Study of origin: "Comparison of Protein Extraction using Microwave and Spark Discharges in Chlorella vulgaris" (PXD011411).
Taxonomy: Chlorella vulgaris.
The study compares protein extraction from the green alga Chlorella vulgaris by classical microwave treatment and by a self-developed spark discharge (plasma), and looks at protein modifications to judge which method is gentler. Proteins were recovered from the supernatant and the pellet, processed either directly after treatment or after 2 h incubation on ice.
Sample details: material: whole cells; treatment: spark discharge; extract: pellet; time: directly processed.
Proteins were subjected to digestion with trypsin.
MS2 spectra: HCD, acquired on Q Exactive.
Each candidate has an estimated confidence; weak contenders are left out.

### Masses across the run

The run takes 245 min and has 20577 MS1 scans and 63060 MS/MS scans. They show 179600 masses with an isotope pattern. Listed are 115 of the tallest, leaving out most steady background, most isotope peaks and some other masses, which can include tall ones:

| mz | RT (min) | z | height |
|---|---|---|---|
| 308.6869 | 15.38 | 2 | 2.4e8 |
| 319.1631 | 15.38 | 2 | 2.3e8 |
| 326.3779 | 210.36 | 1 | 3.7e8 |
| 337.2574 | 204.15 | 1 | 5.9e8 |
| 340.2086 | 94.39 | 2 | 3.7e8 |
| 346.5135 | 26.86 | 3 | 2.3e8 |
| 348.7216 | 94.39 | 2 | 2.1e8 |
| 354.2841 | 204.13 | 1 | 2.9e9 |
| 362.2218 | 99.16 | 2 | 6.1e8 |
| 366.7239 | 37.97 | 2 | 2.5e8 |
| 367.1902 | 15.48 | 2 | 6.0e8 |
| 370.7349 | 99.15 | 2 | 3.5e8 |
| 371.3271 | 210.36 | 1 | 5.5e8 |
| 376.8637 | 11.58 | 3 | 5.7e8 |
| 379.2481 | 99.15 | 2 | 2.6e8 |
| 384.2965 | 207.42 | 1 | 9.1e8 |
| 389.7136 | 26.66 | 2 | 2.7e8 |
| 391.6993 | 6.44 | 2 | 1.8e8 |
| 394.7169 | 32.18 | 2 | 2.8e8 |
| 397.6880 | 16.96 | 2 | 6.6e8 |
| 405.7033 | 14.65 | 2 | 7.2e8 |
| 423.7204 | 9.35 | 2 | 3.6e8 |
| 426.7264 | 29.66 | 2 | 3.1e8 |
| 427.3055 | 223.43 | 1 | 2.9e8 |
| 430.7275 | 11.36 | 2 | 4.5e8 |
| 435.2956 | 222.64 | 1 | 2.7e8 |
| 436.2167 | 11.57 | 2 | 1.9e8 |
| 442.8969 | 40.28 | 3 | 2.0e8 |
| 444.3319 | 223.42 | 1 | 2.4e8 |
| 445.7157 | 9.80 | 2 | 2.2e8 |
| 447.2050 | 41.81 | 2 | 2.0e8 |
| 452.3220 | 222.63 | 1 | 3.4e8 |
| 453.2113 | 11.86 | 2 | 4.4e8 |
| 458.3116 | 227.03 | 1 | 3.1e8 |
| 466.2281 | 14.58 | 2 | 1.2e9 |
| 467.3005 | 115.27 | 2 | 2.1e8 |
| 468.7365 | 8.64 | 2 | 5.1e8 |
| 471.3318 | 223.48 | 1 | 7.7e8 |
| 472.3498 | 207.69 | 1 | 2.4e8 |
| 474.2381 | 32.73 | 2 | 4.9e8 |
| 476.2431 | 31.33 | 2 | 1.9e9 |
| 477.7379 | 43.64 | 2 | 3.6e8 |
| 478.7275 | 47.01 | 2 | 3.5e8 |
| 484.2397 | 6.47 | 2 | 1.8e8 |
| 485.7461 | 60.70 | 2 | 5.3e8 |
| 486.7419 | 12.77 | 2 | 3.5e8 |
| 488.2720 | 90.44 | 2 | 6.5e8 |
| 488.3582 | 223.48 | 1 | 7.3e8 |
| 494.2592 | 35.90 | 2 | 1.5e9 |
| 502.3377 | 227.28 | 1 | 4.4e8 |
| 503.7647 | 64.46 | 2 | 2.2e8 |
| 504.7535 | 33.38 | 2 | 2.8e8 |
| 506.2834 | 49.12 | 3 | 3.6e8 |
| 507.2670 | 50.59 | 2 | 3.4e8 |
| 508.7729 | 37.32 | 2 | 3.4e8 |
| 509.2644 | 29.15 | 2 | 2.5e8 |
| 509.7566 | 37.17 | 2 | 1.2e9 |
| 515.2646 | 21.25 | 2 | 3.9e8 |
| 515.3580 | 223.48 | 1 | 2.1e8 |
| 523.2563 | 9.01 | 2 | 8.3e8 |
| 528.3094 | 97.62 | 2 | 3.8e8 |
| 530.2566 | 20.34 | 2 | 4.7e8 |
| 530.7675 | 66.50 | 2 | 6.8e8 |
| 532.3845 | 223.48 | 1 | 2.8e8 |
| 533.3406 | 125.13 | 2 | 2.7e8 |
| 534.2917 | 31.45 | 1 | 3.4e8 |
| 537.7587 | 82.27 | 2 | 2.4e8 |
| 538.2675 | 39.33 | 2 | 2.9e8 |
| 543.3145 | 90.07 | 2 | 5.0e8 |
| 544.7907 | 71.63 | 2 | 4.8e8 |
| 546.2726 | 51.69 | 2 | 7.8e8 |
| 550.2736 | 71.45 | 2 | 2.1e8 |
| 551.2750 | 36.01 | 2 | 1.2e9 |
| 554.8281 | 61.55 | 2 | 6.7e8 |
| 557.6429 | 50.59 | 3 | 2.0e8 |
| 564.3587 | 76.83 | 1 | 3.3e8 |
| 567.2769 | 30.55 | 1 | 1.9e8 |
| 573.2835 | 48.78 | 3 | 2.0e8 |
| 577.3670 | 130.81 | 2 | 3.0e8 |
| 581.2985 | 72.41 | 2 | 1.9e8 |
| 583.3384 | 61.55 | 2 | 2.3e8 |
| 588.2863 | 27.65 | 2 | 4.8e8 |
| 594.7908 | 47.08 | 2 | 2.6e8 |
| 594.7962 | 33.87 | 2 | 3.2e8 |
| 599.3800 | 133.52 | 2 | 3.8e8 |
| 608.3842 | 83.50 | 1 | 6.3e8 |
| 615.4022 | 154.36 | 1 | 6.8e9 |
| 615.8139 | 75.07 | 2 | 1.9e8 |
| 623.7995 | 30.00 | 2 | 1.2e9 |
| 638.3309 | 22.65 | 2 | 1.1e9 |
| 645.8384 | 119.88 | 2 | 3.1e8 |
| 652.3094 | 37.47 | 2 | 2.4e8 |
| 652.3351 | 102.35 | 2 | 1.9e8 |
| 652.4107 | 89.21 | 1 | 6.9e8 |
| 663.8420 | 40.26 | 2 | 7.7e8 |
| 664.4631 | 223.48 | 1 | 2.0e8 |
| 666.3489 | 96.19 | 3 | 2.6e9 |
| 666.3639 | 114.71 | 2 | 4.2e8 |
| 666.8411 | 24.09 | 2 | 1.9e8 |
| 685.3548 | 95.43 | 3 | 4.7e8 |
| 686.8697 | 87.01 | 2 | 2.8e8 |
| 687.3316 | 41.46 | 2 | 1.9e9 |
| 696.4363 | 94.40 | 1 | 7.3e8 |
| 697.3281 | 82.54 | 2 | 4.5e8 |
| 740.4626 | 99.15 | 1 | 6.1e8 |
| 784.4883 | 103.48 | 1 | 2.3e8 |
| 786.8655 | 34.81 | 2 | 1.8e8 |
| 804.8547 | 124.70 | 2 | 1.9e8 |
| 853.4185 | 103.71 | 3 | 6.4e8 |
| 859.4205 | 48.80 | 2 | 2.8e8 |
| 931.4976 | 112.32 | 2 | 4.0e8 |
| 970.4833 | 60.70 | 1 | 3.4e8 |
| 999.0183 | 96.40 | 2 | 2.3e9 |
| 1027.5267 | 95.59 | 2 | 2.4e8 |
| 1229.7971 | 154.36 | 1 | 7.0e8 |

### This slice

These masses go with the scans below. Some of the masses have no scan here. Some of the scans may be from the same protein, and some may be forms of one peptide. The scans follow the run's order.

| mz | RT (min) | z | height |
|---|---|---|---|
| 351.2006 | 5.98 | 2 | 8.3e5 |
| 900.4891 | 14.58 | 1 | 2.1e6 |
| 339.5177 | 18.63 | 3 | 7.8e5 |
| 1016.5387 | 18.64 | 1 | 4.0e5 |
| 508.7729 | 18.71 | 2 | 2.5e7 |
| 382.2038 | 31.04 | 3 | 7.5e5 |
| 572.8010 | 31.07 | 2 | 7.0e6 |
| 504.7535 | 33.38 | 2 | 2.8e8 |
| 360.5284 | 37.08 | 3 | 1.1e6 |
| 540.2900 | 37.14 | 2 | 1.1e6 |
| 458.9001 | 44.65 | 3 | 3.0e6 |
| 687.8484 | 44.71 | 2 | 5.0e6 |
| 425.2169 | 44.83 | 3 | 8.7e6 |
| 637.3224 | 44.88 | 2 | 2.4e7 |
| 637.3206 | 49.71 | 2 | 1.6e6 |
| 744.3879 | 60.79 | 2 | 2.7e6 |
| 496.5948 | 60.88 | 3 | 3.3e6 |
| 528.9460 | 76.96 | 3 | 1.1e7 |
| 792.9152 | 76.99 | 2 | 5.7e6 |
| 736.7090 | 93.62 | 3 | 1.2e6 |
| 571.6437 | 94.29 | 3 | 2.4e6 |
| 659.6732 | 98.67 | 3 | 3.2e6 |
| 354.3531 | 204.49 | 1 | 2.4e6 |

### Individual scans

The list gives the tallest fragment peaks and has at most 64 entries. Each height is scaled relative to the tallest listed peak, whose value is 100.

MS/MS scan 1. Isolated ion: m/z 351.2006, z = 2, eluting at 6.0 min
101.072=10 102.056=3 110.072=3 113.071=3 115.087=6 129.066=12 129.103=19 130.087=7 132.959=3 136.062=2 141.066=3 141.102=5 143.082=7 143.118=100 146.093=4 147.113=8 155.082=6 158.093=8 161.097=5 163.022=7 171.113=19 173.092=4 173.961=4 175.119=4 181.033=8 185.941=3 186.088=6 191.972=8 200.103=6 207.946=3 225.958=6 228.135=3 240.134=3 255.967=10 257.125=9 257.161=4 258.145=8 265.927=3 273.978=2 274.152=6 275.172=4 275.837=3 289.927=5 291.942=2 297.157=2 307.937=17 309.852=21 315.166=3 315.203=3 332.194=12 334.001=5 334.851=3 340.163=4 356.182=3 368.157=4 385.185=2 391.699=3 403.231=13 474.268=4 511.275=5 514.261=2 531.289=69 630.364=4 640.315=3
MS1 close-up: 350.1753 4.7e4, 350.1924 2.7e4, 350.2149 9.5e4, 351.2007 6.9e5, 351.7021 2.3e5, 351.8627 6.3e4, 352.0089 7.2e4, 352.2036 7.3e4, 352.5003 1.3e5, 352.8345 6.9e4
Match: AVGAAGQK 99%
Source protein: Antifreeze protein (hiC12, Q9SLP7)
Annotated peaks:
mz,ion
101.072,Q immonium
115.087,internal-AA-CO
129.066,internal-GA
129.103,y1-H2O+
130.087,y1-NH3+
143.082,internal-AA
143.118,a2+
147.113,y1+
158.093,internal-GQ-CO
171.113,b2+
186.088,internal-GQ
200.103,internal-GAA
228.135,b3+
257.125,internal-AGQ
257.161,y2-H2O+
258.145,y2-NH3+
275.172,y2+
315.166,y3-NH3+
332.194,y3+
403.231,y4+
474.268,y5+
514.261,y6-NH3+
531.289,y6+
630.364,y7+

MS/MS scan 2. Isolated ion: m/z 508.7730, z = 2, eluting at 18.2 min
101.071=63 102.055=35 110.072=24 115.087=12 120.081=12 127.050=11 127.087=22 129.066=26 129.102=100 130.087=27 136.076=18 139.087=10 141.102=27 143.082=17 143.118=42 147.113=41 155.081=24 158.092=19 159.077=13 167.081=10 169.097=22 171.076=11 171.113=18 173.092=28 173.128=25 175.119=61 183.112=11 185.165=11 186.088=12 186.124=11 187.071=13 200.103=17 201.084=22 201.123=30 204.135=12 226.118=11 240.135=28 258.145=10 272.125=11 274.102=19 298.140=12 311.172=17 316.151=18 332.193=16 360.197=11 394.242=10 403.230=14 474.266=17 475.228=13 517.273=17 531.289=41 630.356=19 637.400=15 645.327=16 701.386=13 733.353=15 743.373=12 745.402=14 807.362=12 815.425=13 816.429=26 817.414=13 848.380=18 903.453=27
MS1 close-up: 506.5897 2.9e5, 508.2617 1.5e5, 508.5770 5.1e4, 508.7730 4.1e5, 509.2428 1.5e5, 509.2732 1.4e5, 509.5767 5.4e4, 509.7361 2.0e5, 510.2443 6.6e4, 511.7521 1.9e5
Compared with scan 1, the neutral mass is about 315.14 Da heavier. The peaks in common include that scan's y1+, y3+, y4+, y5+, y6+ and y7+.
Match: ISDAVGAAGQK 99%
Source protein: Antifreeze protein (hiC12, Q9SLP7)
Annotated peaks:
mz,ion
101.071,Q immonium
129.102,y1-H2O+
130.087,y1-NH3+
147.113,y1+
173.128,a2+
183.112,b2-H2O+
200.103,internal-GAA
201.123,b2+
258.145,y2-NH3+
274.102,internal-SDA
298.140,b3-H2O+
316.151,b3+
332.193,y3+
403.230,y4+
474.266,y5+
531.289,y6+
630.356,y7+
816.429,y9+
903.453,y10+

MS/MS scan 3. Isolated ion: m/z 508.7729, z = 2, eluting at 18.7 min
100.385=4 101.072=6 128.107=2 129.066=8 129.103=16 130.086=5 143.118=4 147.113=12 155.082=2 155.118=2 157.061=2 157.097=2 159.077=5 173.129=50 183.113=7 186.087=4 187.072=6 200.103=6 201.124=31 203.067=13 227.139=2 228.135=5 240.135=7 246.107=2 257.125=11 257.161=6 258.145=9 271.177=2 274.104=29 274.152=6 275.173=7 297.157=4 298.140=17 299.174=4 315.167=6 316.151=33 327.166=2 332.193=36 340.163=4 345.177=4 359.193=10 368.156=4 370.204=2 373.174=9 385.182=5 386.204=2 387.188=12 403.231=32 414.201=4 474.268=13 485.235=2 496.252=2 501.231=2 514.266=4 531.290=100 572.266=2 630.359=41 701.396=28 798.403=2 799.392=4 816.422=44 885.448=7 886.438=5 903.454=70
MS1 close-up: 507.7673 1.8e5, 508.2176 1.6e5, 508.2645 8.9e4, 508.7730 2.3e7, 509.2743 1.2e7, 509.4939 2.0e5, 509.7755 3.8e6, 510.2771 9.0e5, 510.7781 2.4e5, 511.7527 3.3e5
Same precursor as scan 2. The peaks in common include that scan's y1+, y3+, y4+, y5+, y6+, y7+, y9+ and y10+.
Match: ISDAVGAAGQK 99%
Source protein: Antifreeze protein (hiC12, Q9SLP7)
Annotated peaks:
mz,ion
101.072,Q immonium
129.066,internal-GA
129.103,y1-H2O+
130.086,y1-NH3+
147.113,y1+
157.097,internal-VG
159.077,internal-DA-CO
173.129,a2+
183.113,b2-H2O+
186.087,internal-GQ
187.072,internal-DA
200.103,internal-GAA
201.124,b2+
203.067,internal-SD
228.135,internal-AVG
257.125,internal-AGQ
257.161,y2-H2O+
258.145,y2-NH3+
274.104,internal-SDA
275.173,y2+
298.140,b3-H2O+
299.174,internal-AVGA
315.167,y3-NH3+
316.151,b3+
332.193,y3+
359.193,a4+
373.174,internal-SDAV
386.204,y4-NH3+
387.188,b4+
403.231,y4+
474.268,y5+
514.266,y6-NH3+
531.290,y6+
630.359,y7+
701.396,y8+
799.392,y9-NH3+
816.422,y9+
885.448,y10-H2O+
903.454,y10+

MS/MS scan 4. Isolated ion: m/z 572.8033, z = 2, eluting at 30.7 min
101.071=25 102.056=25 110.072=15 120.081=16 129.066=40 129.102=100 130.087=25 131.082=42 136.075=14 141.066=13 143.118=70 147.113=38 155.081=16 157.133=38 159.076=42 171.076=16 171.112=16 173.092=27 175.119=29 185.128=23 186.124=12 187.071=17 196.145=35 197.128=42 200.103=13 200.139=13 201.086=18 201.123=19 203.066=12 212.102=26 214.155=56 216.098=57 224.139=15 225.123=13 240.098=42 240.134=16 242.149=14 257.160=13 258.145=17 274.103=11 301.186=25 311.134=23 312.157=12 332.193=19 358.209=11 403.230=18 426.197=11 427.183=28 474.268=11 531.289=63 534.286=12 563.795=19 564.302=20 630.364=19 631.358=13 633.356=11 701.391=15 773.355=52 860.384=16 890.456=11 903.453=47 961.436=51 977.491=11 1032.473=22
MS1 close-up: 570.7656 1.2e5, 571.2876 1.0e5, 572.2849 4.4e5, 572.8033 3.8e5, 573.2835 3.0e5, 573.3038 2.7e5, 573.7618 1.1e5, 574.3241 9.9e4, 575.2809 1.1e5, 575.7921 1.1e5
Against scan 2, the neutral mass is about 128.06 Da heavier. Recurring here: scan 2's y1+, y3+, y4+, y5+, y6+ and y10+.
Match: QISDAVGAAGQK 99%
Source protein: Antifreeze protein (hiC12, Q9SLP7)
Annotated peaks:
mz,ion
101.071,a1+
129.102,y1-H2O+
130.087,y1-NH3+
147.113,y1+
200.103,internal-GAA
214.155,a2+
224.139,b2-H2O+
225.123,b2-NH3+
242.149,b2+
257.160,y2-H2O+
258.145,y2-NH3+
274.103,internal-SDA
301.186,a3+
312.157,b3-NH3+
332.193,y3+
403.230,y4+
426.197,b4-H2O+
427.183,b4-NH3+
474.268,y5+
531.289,y6+
563.795,precursor-H2O++
564.302,precursor-H2O++ iso1
701.391,y8+
903.453,y10+

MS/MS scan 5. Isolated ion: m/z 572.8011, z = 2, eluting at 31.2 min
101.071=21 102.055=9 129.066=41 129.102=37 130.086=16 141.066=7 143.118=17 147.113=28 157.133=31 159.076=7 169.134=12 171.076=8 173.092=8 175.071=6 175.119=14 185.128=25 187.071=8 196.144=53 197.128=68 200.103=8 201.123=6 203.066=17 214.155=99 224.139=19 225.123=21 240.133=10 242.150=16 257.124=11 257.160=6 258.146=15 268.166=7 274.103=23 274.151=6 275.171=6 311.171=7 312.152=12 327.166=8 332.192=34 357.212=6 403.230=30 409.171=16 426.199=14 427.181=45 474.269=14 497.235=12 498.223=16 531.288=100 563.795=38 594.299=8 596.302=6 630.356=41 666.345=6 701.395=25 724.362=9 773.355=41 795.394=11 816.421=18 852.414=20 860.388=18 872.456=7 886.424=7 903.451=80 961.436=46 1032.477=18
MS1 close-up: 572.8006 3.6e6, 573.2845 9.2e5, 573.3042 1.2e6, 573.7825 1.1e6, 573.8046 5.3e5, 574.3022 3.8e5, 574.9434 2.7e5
Same precursor as scan 4. Recurring here: that scan's b2+, y1+, y3+, y4+, y5+, y6+, y8+ and y10+.
Match: QISDAVGAAGQK 99%
Source protein: Antifreeze protein (hiC12, Q9SLP7)
Annotated peaks:
mz,ion
101.071,a1+
129.066,internal-GA
129.102,y1-H2O+
130.086,y1-NH3+
147.113,y1+
159.076,internal-DA-CO
175.071,internal-SD-CO
187.071,internal-DA
200.103,internal-GAA
201.123,internal-IS
203.066,internal-SD
214.155,a2+
224.139,b2-H2O+
225.123,b2-NH3+
242.150,b2+
257.124,internal-AGQ
257.160,y2-H2O+
258.146,y2-NH3+
274.103,internal-SDA
275.171,y2+
311.171,b3-H2O+
312.152,b3-NH3+
332.192,y3+
403.230,y4+
426.199,b4-H2O+
427.181,b4-NH3+
474.269,y5+
497.235,b5-H2O+
498.223,b5-NH3+
531.288,y6+
563.795,precursor-H2O++
596.302,b6-H2O+
630.356,y7+
701.395,y8+
724.362,b8-H2O+
795.394,b9-H2O+
816.421,y9+
852.414,b10-H2O+
886.424,y10-NH3+
903.451,y10+

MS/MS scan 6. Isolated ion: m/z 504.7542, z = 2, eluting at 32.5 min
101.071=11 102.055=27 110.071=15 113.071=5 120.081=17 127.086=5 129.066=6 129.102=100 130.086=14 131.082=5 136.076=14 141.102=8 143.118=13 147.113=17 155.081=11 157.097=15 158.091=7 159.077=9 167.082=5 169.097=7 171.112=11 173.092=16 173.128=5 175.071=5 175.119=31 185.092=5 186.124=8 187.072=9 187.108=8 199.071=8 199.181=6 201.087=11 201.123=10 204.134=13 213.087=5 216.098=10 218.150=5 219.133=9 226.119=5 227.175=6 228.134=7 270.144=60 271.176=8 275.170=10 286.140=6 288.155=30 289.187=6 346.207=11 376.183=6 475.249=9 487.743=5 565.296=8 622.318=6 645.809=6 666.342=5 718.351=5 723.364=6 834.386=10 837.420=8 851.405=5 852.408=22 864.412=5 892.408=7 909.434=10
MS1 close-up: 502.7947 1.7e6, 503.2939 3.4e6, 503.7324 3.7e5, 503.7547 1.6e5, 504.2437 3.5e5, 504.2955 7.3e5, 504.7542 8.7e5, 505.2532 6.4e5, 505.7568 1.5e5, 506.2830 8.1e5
Match: VGETFE[Carbamidomethyl]AAK 70%
Source protein: Antifreeze protein (hiC12, Q9SLP7), if the peptide is right
Annotated peaks:
mz,ion
102.055,E immonium
120.081,F immonium
129.102,a2+
130.086,y1-NH3+
147.113,y1+
157.097,b2+
201.123,y2-NH3+
218.150,y2+
271.176,y3-H2O+
286.140,b3+
289.187,y3+
475.249,y4+
622.318,y5+
723.364,y6+
852.408,y7+
892.408,y8-NH3+
909.434,y8+

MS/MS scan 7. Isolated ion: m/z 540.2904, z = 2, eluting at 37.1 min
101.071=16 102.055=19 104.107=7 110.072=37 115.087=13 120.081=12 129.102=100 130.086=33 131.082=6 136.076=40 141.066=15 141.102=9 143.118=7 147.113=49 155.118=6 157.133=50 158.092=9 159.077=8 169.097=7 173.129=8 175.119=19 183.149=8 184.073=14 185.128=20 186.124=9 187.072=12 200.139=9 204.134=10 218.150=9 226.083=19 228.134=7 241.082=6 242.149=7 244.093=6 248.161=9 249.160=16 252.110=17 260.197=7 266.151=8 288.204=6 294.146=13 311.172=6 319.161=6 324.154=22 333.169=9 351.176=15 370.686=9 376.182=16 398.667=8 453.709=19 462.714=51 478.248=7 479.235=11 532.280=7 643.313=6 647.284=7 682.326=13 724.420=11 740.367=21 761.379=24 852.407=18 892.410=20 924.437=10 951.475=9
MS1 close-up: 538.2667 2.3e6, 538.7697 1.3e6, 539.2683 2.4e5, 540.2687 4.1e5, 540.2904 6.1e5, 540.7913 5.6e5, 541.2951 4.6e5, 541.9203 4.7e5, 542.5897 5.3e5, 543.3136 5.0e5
Match: KVGETFEAAK 80%
Source protein: Antifreeze protein (hiC12, Q9SLP7), if the peptide is right
Annotated peaks:
mz,ion
102.055,E immonium
120.081,F immonium
129.102,y1-H2O+
130.086,y1-NH3+
147.113,y1+
200.139,y2-H2O+
218.150,y2+
852.407,y8+
951.475,y9+

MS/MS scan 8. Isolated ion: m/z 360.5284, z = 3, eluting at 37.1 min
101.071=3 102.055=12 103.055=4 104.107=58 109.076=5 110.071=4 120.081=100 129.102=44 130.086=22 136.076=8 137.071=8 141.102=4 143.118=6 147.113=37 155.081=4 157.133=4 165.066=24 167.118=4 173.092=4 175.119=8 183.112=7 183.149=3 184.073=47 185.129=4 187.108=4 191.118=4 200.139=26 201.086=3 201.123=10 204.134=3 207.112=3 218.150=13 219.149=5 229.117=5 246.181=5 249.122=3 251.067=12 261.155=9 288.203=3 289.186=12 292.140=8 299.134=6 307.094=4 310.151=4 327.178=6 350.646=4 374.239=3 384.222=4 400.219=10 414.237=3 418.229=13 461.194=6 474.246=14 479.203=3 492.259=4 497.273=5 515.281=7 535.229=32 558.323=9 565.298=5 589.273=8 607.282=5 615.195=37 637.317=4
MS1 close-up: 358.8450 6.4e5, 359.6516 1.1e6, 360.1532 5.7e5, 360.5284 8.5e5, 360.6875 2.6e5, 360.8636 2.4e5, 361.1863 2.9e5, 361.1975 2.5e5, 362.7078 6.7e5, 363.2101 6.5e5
Match: KVGETFEAAK 99%
Source protein: Antifreeze protein (hiC12, Q9SLP7)
Annotated peaks:
mz,ion
102.055,E immonium
120.081,F immonium
129.102,y1-H2O+
130.086,y1-NH3+
147.113,y1+
200.139,y2-H2O+
201.123,y2-NH3+
218.150,y2+
289.186,y3+
400.219,y4-H2O+
414.237,b4+
418.229,y4+
497.273,b5-H2O+
515.281,b5+
565.298,y5+

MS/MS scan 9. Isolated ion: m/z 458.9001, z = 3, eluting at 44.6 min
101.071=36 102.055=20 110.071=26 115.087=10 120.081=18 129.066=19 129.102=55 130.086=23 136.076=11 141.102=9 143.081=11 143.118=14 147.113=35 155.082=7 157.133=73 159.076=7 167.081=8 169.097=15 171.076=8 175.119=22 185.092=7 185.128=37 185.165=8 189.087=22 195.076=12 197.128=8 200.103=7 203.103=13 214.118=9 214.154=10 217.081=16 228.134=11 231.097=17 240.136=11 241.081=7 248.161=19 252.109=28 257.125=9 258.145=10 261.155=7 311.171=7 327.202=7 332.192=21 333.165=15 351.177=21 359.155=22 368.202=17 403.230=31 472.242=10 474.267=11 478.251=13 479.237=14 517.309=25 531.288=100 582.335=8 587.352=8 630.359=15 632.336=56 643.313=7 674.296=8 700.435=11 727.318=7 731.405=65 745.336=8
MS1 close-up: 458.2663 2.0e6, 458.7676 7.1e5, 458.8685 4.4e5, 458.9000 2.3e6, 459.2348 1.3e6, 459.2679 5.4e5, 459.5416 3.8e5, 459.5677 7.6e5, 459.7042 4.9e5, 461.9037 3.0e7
Compared with scan 4, this peptide measures about 230.09 Da heavier. Recurring here: scan 4's y1+, y3+, y4+, y5+ and y6+. Shifted by that mass: scan 4's b2+ to 472.242 (b4+ here).
Match: TEQISDAVGAAGQK 99%
Source protein: Antifreeze protein (hiC12, Q9SLP7)
Annotated peaks:
mz,ion
101.071,Q immonium
102.055,E immonium
129.102,y1-H2O+
130.086,y1-NH3+
147.113,y1+
200.103,internal-GAA
203.103,a2+
228.134,internal-AVG
231.097,b2+
257.125,internal-AGQ
258.145,y2-NH3+
332.192,y3+
359.155,b3+
403.230,y4+
472.242,b4+
474.267,y5+
531.288,y6+
630.359,y7+
674.296,b6+
745.336,b7+

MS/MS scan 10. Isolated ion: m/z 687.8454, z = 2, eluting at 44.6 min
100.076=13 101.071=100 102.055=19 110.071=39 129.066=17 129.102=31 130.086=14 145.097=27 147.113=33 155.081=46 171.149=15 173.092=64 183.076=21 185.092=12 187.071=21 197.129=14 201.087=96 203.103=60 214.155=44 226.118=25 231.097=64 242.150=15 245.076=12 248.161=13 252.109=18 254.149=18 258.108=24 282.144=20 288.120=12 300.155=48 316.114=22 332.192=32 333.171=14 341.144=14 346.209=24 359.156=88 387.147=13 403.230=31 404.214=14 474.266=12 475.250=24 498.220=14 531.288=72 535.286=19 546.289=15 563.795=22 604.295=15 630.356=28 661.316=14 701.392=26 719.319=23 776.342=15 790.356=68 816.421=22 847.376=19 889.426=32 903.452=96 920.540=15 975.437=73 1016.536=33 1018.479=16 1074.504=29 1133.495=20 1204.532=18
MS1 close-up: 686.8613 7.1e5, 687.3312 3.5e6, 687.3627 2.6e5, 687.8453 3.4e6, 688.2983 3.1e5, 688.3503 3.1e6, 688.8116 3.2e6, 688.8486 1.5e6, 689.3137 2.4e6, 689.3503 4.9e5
The same neutral mass as scan 9, at another charge and at about the same time. The peaks in common include scan 9's b2+, b3+, y1+, y3+, y4+, y5+, y6+ and y7+.
Match: TEQISDAVGAAGQK 99%
Source protein: Antifreeze protein (hiC12, Q9SLP7)
Annotated peaks:
mz,ion
101.071,Q immonium
102.055,E immonium
129.102,y1-H2O+
130.086,y1-NH3+
147.113,y1+
203.103,a2+
231.097,b2+
332.192,y3+
341.144,b3-H2O+
359.156,b3+
403.230,y4+
474.266,y5+
531.288,y6+
563.795,y12-H2O++
630.356,y7+
701.392,y8+
816.421,y9+
903.452,y10+
1016.536,y11+

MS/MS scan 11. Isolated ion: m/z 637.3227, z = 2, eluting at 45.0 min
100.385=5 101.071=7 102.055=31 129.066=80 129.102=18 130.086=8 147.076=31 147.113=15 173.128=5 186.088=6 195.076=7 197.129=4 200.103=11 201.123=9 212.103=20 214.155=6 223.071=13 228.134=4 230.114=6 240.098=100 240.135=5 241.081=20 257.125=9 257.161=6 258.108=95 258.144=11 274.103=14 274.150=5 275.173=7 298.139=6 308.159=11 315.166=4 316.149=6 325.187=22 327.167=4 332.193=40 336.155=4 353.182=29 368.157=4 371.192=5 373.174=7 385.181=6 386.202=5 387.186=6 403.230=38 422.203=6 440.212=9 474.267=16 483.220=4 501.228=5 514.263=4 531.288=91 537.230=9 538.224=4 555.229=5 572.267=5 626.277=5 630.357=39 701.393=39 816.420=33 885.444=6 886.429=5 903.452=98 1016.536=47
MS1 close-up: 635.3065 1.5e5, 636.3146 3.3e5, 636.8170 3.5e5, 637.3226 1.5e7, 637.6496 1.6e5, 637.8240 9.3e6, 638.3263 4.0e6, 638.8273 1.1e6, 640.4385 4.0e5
Against scan 10, this peptide measures about 101.05 Da lighter. Shared peaks include that scan's y4+, y5+, y6+, y7+, y8+, y9+, y10+ and y11+. Shifted by that mass: scan 10's b3+ to 258.108 (b2+ here).
Match: EQISDAVGAAGQK 99%
Source protein: Antifreeze protein (hiC12, Q9SLP7)
Annotated peaks:
mz,ion
101.071,Q immonium
102.055,a1+
129.066,internal-GA
129.102,y1-H2O+
130.086,y1-NH3+
147.113,y1+
173.128,internal-IS-CO
186.088,internal-GQ
200.103,internal-GAA
201.123,internal-IS
228.134,internal-AVG
230.114,a2+
240.098,b2-H2O+
241.081,b2-NH3+
257.125,internal-AGQ
257.161,y2-H2O+
258.108,b2+
258.144,y2-NH3+
274.103,internal-SDA
275.173,y2+
298.139,internal-ISD-H2O
315.166,y3-NH3+
316.149,internal-ISD
332.193,y3+
353.182,b3-H2O+
371.192,b3+
373.174,internal-SDAV
386.202,y4-NH3+
387.186,internal-ISDA
403.230,y4+
440.212,b4-H2O+
474.267,y5+
514.263,y6-NH3+
531.288,y6+
626.277,b6-H2O+
630.357,y7+
701.393,y8+
816.420,y9+
885.444,y10-H2O+
886.429,y10-NH3+
903.452,y10+
1016.536,y11+

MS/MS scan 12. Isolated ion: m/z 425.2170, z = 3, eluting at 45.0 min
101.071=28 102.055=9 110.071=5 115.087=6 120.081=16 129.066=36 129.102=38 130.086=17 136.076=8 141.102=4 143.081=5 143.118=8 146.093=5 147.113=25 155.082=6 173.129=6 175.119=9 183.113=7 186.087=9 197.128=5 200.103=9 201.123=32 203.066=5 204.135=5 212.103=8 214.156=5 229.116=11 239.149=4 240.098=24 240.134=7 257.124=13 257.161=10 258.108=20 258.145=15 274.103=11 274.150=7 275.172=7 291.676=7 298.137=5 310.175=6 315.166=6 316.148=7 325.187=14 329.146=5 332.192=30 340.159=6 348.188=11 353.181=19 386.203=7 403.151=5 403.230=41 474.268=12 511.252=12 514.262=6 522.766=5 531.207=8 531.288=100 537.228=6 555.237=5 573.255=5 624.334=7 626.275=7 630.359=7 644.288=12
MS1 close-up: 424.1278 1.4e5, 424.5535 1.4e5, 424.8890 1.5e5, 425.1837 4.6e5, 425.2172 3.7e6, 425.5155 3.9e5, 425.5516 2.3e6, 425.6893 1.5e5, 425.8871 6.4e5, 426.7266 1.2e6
The same neutral mass as scan 11, in a different charge state and at about the same time. Recurring here: scan 11's b2+, y1+, y2+, y3+, y4+, y5+, y6+ and y7+.
Match: EQISDAVGAAGQK 99%
Source protein: Antifreeze protein (hiC12, Q9SLP7)
Annotated peaks:
mz,ion
101.071,Q immonium
102.055,a1+
115.087,internal-AA-CO
129.066,internal-GA
129.102,y1-H2O+
130.086,y1-NH3+
143.081,internal-AA
147.113,y1+
173.129,internal-IS-CO
183.113,internal-IS-H2O
186.087,internal-GQ
200.103,internal-GAA
201.123,internal-IS
203.066,internal-SD
240.098,b2-H2O+
257.124,internal-AGQ
257.161,y2-H2O+
258.108,b2+
258.145,y2-NH3+
274.103,internal-SDA
275.172,y2+
298.137,internal-ISD-H2O
315.166,y3-NH3+
316.148,internal-ISD
332.192,y3+
353.181,b3-H2O+
386.203,y4-NH3+
403.230,y4+
474.268,y5+
514.262,y6-NH3+
531.288,y6+
555.237,b5-H2O+
573.255,b5+
626.275,b6-H2O+
630.359,y7+
644.288,b6+

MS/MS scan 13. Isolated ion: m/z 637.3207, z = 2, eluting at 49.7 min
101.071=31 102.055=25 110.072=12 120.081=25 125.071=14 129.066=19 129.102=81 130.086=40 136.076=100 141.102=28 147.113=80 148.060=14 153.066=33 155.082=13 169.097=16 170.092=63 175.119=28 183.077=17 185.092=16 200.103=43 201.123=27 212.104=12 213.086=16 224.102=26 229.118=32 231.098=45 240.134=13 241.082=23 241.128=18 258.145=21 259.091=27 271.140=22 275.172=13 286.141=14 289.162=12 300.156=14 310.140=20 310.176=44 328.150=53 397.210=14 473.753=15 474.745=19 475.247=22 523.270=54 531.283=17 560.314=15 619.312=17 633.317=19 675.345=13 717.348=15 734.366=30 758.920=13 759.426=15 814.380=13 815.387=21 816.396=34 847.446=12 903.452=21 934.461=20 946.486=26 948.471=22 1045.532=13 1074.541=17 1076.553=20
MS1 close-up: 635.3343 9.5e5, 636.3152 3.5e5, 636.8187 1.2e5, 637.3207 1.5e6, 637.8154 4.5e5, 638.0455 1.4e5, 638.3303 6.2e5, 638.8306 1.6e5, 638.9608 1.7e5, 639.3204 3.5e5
Match: EQISDAVGAAGQK 45%
Source protein: Antifreeze protein (hiC12, Q9SLP7), if the peptide is right
Annotated peaks:
mz,ion
101.071,Q immonium
102.055,a1+
129.102,y1-H2O+
130.086,y1-NH3+
147.113,y1+
241.082,b2-NH3+
258.145,y2-NH3+
275.172,y2+
531.283,y6+
903.452,y10+

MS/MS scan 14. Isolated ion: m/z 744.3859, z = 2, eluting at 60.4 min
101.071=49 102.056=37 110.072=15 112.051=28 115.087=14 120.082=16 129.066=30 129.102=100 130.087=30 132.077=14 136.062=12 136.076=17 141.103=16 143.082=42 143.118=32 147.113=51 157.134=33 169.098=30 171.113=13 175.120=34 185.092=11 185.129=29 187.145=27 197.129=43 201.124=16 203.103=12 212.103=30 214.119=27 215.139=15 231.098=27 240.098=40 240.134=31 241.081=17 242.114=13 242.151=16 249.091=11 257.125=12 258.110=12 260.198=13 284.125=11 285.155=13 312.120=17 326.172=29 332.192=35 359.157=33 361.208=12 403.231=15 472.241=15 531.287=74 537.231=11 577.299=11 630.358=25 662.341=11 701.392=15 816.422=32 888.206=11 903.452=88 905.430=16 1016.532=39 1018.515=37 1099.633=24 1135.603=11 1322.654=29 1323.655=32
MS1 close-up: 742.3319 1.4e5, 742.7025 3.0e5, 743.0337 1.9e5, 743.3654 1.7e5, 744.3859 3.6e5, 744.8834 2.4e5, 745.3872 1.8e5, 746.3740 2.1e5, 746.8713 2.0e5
Relative to scan 9, the neutral mass is about 113.08 Da heavier. Shared peaks include that scan's y1+, y3+, y4+, y6+ and y7+. Shifted by that mass: scan 9's b3+ to 472.241 (b4+ here).
Match: ITEQISDAVGAAGQK 99%
Source protein: Antifreeze protein (hiC12, Q9SLP7)
Annotated peaks:
mz,ion
101.071,Q immonium
102.056,E immonium
129.102,y1-H2O+
130.087,y1-NH3+
147.113,y1+
187.145,a2+
197.129,b2-H2O+
215.139,b2+
257.125,internal-AGQ
326.172,b3-H2O+
332.192,y3+
359.157,internal-TEQ
403.231,y4+
472.241,b4+
531.287,y6+
630.358,y7+
701.392,y8+
816.422,y9+
903.452,y10+
1016.532,y11+
1323.655,b14-H2O+

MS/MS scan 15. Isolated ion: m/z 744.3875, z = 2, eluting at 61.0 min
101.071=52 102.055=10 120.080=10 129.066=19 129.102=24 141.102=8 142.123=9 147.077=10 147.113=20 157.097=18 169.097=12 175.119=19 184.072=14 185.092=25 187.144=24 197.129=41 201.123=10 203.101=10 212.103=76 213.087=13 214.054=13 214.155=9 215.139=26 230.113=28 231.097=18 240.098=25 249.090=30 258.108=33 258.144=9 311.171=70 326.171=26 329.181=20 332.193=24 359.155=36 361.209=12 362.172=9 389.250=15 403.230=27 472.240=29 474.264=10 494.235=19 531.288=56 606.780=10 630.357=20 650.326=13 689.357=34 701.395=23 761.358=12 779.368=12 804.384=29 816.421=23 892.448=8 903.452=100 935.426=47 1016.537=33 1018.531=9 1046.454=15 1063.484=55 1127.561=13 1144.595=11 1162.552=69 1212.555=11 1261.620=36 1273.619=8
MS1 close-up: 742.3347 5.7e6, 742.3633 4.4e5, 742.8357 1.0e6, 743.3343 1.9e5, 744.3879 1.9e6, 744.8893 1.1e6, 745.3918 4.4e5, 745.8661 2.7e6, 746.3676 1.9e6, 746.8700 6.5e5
The same precursor as scan 14. Recurring here: that scan's y3+, y4+, y6+, y7+, y8+, y9+, y10+ and y11+.
Match: ITEQISDAVGAAGQK 99%
Source protein: Antifreeze protein (hiC12, Q9SLP7)
Annotated peaks:
mz,ion
101.071,Q immonium
102.055,E immonium
129.102,y1-H2O+
147.113,y1+
187.144,a2+
197.129,b2-H2O+
215.139,b2+
258.144,y2-NH3+
311.171,internal-QIS-H2O
326.171,b3-H2O+
329.181,internal-QIS
332.193,y3+
359.155,internal-TEQ
403.230,y4+
472.240,b4+
474.264,y5+
531.288,y6+
630.357,y7+
701.395,y8+
816.421,y9+
903.452,y10+
1016.537,y11+
1127.561,y12-NH3+
1144.595,y12+

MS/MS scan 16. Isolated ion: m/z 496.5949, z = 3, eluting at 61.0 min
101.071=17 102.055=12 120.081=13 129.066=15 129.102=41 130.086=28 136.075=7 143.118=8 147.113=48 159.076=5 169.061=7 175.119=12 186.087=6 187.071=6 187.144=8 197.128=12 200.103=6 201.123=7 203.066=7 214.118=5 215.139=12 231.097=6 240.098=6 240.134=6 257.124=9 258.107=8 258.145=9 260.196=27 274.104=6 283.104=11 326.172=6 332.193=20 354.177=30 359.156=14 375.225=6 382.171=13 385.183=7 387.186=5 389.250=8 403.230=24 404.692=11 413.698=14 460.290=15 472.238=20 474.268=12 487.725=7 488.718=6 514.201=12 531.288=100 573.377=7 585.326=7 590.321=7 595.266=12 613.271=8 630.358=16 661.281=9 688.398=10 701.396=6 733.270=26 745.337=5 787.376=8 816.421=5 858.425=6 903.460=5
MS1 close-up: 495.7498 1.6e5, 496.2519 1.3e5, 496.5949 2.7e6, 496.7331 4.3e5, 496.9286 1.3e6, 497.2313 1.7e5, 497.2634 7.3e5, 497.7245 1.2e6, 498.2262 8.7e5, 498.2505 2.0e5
The same neutral mass as scan 15, at another charge and at about the same time. Recurring here: that scan's y3+, y4+, y5+, y6+, y7+, y8+, y9+ and y10+.
Match: ITEQISDAVGAAGQK 99%
Source protein: Antifreeze protein (hiC12, Q9SLP7)
Annotated peaks:
mz,ion
101.071,Q immonium
102.055,E immonium
129.066,internal-GA
129.102,y1-H2O+
130.086,y1-NH3+
147.113,y1+
159.076,internal-DA-CO
186.087,internal-GQ
187.071,internal-DA
187.144,a2+
197.128,b2-H2O+
200.103,internal-GAA
201.123,internal-IS
203.066,internal-SD
215.139,b2+
231.097,internal-TE
240.098,internal-EQ-H2O
257.124,internal-AGQ
258.107,internal-EQ
258.145,y2-NH3+
274.104,internal-SDA
326.172,b3-H2O+
332.193,y3+
359.156,internal-TEQ
387.186,internal-ISDA
403.230,y4+
472.238,b4+
474.268,y5+
531.288,y6+
585.326,b5+
630.358,y7+
701.396,y8+
787.376,b7+
816.421,y9+
858.425,b8+
903.460,y10+

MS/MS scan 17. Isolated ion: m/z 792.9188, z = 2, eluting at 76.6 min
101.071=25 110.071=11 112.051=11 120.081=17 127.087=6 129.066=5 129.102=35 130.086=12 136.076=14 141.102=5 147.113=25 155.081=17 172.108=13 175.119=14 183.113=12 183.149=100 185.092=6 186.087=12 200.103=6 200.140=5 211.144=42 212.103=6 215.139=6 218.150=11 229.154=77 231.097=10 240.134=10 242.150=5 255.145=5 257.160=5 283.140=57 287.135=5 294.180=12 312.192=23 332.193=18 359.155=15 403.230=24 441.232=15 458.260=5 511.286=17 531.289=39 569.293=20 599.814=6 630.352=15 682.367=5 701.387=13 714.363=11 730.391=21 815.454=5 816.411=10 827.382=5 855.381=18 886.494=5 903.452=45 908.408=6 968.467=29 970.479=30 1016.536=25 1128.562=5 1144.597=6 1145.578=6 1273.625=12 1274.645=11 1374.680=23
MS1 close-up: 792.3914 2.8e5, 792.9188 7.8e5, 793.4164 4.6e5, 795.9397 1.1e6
Relative to scan 16, this peptide measures about 97.06 Da heavier. Shared peaks include scan 16's y1+, y3+, y4+, y6+, y7+, y8+, y9+ and y10+. Moved by the same mass: that scan's b2+ to 312.192 (b3+ here), b4+ to 569.293 (b5+ here).
Match: PITEQISDAVGAAGQK 99%
Source protein: Antifreeze protein (hiC12, Q9SLP7)
Annotated peaks:
mz,ion
101.071,Q immonium
129.066,internal-GA
129.102,y1-H2O+
130.086,y1-NH3+
147.113,y1+
183.149,a2+
186.087,internal-GQ
200.103,internal-GAA
211.144,b2+
215.139,internal-IT
231.097,internal-TE
242.150,internal-QI
257.160,y2-H2O+
294.180,b3-H2O+
312.192,b3+
332.193,y3+
359.155,internal-TEQ
403.230,y4+
441.232,b4+
531.289,y6+
569.293,b5+
630.352,y7+
682.367,b6+
701.387,y8+
816.411,y9+
903.452,y10+
1016.536,y11+
1144.597,y12+
1273.625,y13+
1374.680,y14+

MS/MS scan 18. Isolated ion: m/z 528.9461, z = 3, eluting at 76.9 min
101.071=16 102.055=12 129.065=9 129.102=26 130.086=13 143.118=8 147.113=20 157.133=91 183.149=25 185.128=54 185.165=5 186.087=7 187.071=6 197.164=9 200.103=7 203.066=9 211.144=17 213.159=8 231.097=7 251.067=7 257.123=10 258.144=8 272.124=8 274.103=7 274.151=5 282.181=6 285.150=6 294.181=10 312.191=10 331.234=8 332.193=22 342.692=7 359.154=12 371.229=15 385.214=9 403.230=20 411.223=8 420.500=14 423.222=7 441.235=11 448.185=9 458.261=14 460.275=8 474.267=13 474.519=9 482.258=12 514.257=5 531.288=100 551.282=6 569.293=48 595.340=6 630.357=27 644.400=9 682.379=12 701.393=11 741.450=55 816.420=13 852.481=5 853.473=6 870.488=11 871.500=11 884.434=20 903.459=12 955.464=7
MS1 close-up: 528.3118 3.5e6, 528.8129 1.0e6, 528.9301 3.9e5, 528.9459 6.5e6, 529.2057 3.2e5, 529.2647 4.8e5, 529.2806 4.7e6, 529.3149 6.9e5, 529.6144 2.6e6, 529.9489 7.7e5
Same neutral mass as scan 17, at another charge and at about the same time. Shared peaks include that scan's y1+, y3+, y4+, y6+, y7+, y8+, y9+ and y10+.
Match: PITEQISDAVGAAGQK 99%
Source protein: Antifreeze protein (hiC12, Q9SLP7)
Annotated peaks:
mz,ion
101.071,Q immonium
102.055,E immonium
129.065,internal-GA
129.102,y1-H2O+
130.086,y1-NH3+
147.113,y1+
183.149,a2+
186.087,internal-GQ
187.071,internal-DA
200.103,internal-GAA
203.066,internal-SD
211.144,b2+
231.097,internal-TE
257.123,internal-AGQ
258.144,y2-NH3+
274.103,internal-SDA
294.181,b3-H2O+
312.191,b3+
332.193,y3+
359.154,internal-TEQ
403.230,y4+
423.222,b4-H2O+
441.235,b4+
474.267,y5+
514.257,y6-NH3+
531.288,y6+
551.282,b5-H2O+
569.293,b5+
630.357,y7+
682.379,b6+
701.393,y8+
816.420,y9+
884.434,b8+
903.459,y10+
955.464,b9+

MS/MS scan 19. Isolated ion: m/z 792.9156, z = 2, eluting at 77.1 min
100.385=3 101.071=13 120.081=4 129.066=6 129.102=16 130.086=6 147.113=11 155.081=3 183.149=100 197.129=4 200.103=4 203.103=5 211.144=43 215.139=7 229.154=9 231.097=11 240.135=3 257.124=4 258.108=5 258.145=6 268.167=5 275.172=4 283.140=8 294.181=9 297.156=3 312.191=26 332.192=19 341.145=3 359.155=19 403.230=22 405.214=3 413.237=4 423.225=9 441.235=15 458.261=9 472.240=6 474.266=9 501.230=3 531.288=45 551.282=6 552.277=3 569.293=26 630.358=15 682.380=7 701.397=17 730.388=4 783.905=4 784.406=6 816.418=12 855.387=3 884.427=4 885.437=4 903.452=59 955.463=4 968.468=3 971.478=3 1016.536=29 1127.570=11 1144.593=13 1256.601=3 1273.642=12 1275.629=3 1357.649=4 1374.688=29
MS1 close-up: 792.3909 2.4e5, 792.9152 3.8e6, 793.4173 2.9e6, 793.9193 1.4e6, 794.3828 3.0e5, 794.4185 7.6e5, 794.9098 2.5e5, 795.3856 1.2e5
Same neutral mass as scan 18, at another charge and at about the same time. Shared peaks include scan 18's y3+, y4+, y5+, y6+, y7+, y8+, y9+ and y10+.
Match: PITEQISDAVGAAGQK 99%
Source protein: Antifreeze protein (hiC12, Q9SLP7)
Annotated peaks:
mz,ion
101.071,Q immonium
129.066,internal-GA
129.102,y1-H2O+
130.086,y1-NH3+
147.113,y1+
183.149,a2+
197.129,internal-IT-H2O
200.103,internal-GAA
203.103,internal-TE-CO
211.144,b2+
215.139,internal-IT
231.097,internal-TE
257.124,internal-AGQ
258.108,internal-EQ
258.145,y2-NH3+
275.172,y2+
294.181,b3-H2O+
312.191,b3+
332.192,y3+
341.145,internal-TEQ-H2O
359.155,internal-TEQ
403.230,y4+
413.237,a4+
423.225,b4-H2O+
441.235,b4+
472.240,internal-ITEQ
474.266,y5+
531.288,y6+
551.282,b5-H2O+
569.293,b5+
630.358,y7+
682.380,b6+
701.397,y8+
783.905,precursor-H2O++
784.406,precursor-NH3++
816.418,y9+
884.427,b8+
885.437,y10-H2O+
903.452,y10+
1016.536,y11+
1127.570,y12-NH3+
1144.593,y12+
1256.601,y13-NH3+
1273.642,y13+
1357.649,y14-NH3+
1374.688,y14+

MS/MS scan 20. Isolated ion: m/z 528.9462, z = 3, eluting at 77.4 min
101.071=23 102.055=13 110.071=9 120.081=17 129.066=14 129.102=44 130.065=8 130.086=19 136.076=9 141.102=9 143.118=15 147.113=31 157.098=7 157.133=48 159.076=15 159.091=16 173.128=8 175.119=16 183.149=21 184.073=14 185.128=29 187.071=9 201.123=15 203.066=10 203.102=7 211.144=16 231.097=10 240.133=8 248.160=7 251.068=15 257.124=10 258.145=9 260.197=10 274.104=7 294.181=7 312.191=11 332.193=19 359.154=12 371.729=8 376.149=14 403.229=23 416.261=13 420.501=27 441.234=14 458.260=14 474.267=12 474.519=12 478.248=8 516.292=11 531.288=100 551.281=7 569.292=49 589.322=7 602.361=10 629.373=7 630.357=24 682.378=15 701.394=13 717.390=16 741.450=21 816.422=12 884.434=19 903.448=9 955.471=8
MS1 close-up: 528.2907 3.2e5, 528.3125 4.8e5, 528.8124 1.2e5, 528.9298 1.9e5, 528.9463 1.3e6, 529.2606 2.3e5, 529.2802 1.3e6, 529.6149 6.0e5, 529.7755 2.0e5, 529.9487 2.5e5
Same neutral mass as scan 19, in a different charge state and at about the same time. Recurring here: scan 19's y3+, y4+, y5+, y6+, y7+, y8+, y9+ and y10+.
Match: PITEQISDAVGAAGQK 99%
Source protein: Antifreeze protein (hiC12, Q9SLP7)
Annotated peaks:
mz,ion
101.071,Q immonium
102.055,E immonium
129.066,internal-GA
129.102,y1-H2O+
130.086,y1-NH3+
147.113,y1+
157.098,internal-VG
159.076,internal-DA-CO
173.128,internal-IS-CO
183.149,a2+
187.071,internal-DA
201.123,internal-IS
203.066,internal-SD
203.102,internal-TE-CO
211.144,b2+
231.097,internal-TE
257.124,internal-AGQ
258.145,y2-NH3+
274.104,internal-SDA
294.181,b3-H2O+
312.191,b3+
332.193,y3+
359.154,internal-TEQ
403.229,y4+
441.234,b4+
474.267,y5+
531.288,y6+
551.281,b5-H2O+
569.292,b5+
630.357,y7+
682.378,b6+
701.394,y8+
816.422,y9+
884.434,b8+
903.448,y10+
955.471,b9+

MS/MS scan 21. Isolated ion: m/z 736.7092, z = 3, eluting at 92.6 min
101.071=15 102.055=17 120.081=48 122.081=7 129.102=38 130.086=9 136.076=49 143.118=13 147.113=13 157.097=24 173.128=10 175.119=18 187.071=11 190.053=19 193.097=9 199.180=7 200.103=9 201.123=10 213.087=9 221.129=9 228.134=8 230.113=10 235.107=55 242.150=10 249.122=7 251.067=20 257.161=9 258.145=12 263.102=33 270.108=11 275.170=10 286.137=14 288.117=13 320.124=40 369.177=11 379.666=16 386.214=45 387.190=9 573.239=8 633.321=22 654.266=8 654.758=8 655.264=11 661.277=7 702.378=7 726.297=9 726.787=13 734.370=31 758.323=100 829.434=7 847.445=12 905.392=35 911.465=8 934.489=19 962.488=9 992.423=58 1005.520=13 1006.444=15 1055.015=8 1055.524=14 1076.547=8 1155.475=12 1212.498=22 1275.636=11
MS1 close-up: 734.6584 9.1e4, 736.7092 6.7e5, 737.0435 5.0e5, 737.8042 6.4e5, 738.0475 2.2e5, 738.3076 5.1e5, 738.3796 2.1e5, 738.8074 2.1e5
Match: VGETFEAAKAQAASLTGTAEQK 99%
Source protein: Antifreeze protein (hiC12, Q9SLP7)
Annotated peaks:
mz,ion
101.071,Q immonium
102.055,E immonium
120.081,F immonium
129.102,a2+
130.086,y1-NH3+
147.113,y1+
157.097,b2+
230.113,internal-AAS
257.161,y2-H2O+
258.145,a3+
270.108,internal-GET-H2O
275.170,y2+
286.137,b3+
288.117,internal-GET
369.177,b4-H2O+
387.190,b4+
633.321,y6+
702.378,y14++
734.370,y7+
829.434,y8-H2O+
847.445,y8+
911.465,y18++
934.489,y9+
1005.520,y10+
1055.015,y21++
1055.524,y21++ iso1
1076.547,y11+
1275.636,y13+

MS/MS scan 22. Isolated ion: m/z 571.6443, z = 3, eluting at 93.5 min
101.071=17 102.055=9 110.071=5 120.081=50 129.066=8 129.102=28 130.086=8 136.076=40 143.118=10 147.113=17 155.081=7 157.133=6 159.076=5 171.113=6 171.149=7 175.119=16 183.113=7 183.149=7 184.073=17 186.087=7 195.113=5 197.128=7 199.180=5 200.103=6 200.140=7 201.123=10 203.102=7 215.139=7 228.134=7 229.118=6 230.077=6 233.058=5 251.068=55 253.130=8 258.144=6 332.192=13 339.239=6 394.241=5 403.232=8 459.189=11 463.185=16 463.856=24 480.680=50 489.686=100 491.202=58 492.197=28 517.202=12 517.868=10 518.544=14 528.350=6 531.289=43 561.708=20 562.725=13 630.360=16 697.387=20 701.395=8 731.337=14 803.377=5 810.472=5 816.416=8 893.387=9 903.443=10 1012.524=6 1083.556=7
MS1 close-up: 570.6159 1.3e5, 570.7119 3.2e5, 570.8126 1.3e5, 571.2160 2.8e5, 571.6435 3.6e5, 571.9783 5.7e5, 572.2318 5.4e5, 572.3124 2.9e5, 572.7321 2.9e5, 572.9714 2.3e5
Compared with scan 17, this peptide measures about 128.09 Da heavier. The peaks in common include that scan's y1+, y3+, y4+, y6+, y7+, y8+, y9+ and y10+. Shifted by that mass: that scan's b2+ to 339.239 (b3+ here), b5+ to 697.387 (b6+ here), b6+ to 810.472 (b7+ here).
Match: KPITEQISDAVGAAGQK 99%
Source protein: Antifreeze protein (hiC12, Q9SLP7)
Annotated peaks:
mz,ion
101.071,Q immonium
102.055,E immonium
129.102,y1-H2O+
130.086,y1-NH3+
147.113,y1+
258.144,y2-NH3+
332.192,y3+
339.239,b3+
403.232,y4+
531.289,y6+
630.360,y7+
697.387,b6+
701.395,y8+
810.472,b7+
816.416,y9+
903.443,y10+
1012.524,b9+
1083.556,b10+

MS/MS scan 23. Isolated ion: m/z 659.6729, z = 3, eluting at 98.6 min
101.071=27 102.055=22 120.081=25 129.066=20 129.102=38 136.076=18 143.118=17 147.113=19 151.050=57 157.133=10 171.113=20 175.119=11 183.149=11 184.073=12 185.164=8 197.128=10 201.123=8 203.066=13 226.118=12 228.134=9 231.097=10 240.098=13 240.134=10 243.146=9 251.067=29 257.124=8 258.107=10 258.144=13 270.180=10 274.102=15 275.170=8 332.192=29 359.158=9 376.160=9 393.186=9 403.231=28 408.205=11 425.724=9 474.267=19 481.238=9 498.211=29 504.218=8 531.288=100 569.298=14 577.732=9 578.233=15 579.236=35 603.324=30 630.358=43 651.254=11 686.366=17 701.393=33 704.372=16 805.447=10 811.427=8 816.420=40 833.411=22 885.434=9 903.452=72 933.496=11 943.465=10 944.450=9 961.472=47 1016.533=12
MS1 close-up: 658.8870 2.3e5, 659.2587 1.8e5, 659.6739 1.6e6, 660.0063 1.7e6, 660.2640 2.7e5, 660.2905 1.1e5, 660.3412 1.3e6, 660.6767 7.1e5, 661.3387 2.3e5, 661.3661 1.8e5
Match: no reliable match

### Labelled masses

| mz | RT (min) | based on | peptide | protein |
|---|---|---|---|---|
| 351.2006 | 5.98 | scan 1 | AVGAAGQK | hiC12 |
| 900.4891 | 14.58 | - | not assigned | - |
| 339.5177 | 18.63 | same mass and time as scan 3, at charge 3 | ISDAVGAAGQK | hiC12 |
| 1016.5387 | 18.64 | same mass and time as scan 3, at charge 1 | ISDAVGAAGQK | hiC12 |
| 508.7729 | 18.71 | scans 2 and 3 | ISDAVGAAGQK | hiC12 |
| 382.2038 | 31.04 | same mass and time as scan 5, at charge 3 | QISDAVGAAGQK | hiC12 |
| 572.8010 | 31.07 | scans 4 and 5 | QISDAVGAAGQK | hiC12 |
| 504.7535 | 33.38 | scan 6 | VGETFE[Carbamidomethyl]AAK (uncertain) | hiC12, if the peptide is right |
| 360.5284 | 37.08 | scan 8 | KVGETFEAAK | hiC12 |
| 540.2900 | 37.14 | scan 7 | KVGETFEAAK (uncertain) | hiC12, if the peptide is right |
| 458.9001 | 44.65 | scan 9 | TEQISDAVGAAGQK | hiC12 |
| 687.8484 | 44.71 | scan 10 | TEQISDAVGAAGQK | hiC12 |
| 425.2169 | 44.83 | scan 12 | EQISDAVGAAGQK | hiC12 |
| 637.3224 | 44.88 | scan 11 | EQISDAVGAAGQK | hiC12 |
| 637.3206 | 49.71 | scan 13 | EQISDAVGAAGQK (only a guess) | hiC12, if the peptide is right |
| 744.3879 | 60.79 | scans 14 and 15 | ITEQISDAVGAAGQK | hiC12 |
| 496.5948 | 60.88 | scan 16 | ITEQISDAVGAAGQK | hiC12 |
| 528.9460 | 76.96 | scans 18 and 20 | PITEQISDAVGAAGQK | hiC12 |
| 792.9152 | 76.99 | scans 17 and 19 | PITEQISDAVGAAGQK | hiC12 |
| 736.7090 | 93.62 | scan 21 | VGETFEAAKAQAASLTGTAEQK | hiC12 |
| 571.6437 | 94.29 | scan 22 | KPITEQISDAVGAAGQK | hiC12 |
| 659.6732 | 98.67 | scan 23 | not assigned | - |
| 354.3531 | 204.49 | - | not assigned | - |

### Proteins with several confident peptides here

- Scans 1, 2, 3, 4, 5, 8, 9, 10, 11, 12, 14, 15, 16, 17, 18, 19, 20, 21 and 22: 10 peptides of Antifreeze protein (hiC12, Q9SLP7). These scans cover residues 5-43 of its 104 residues. Scans 6, 7 and 13 may belong here too.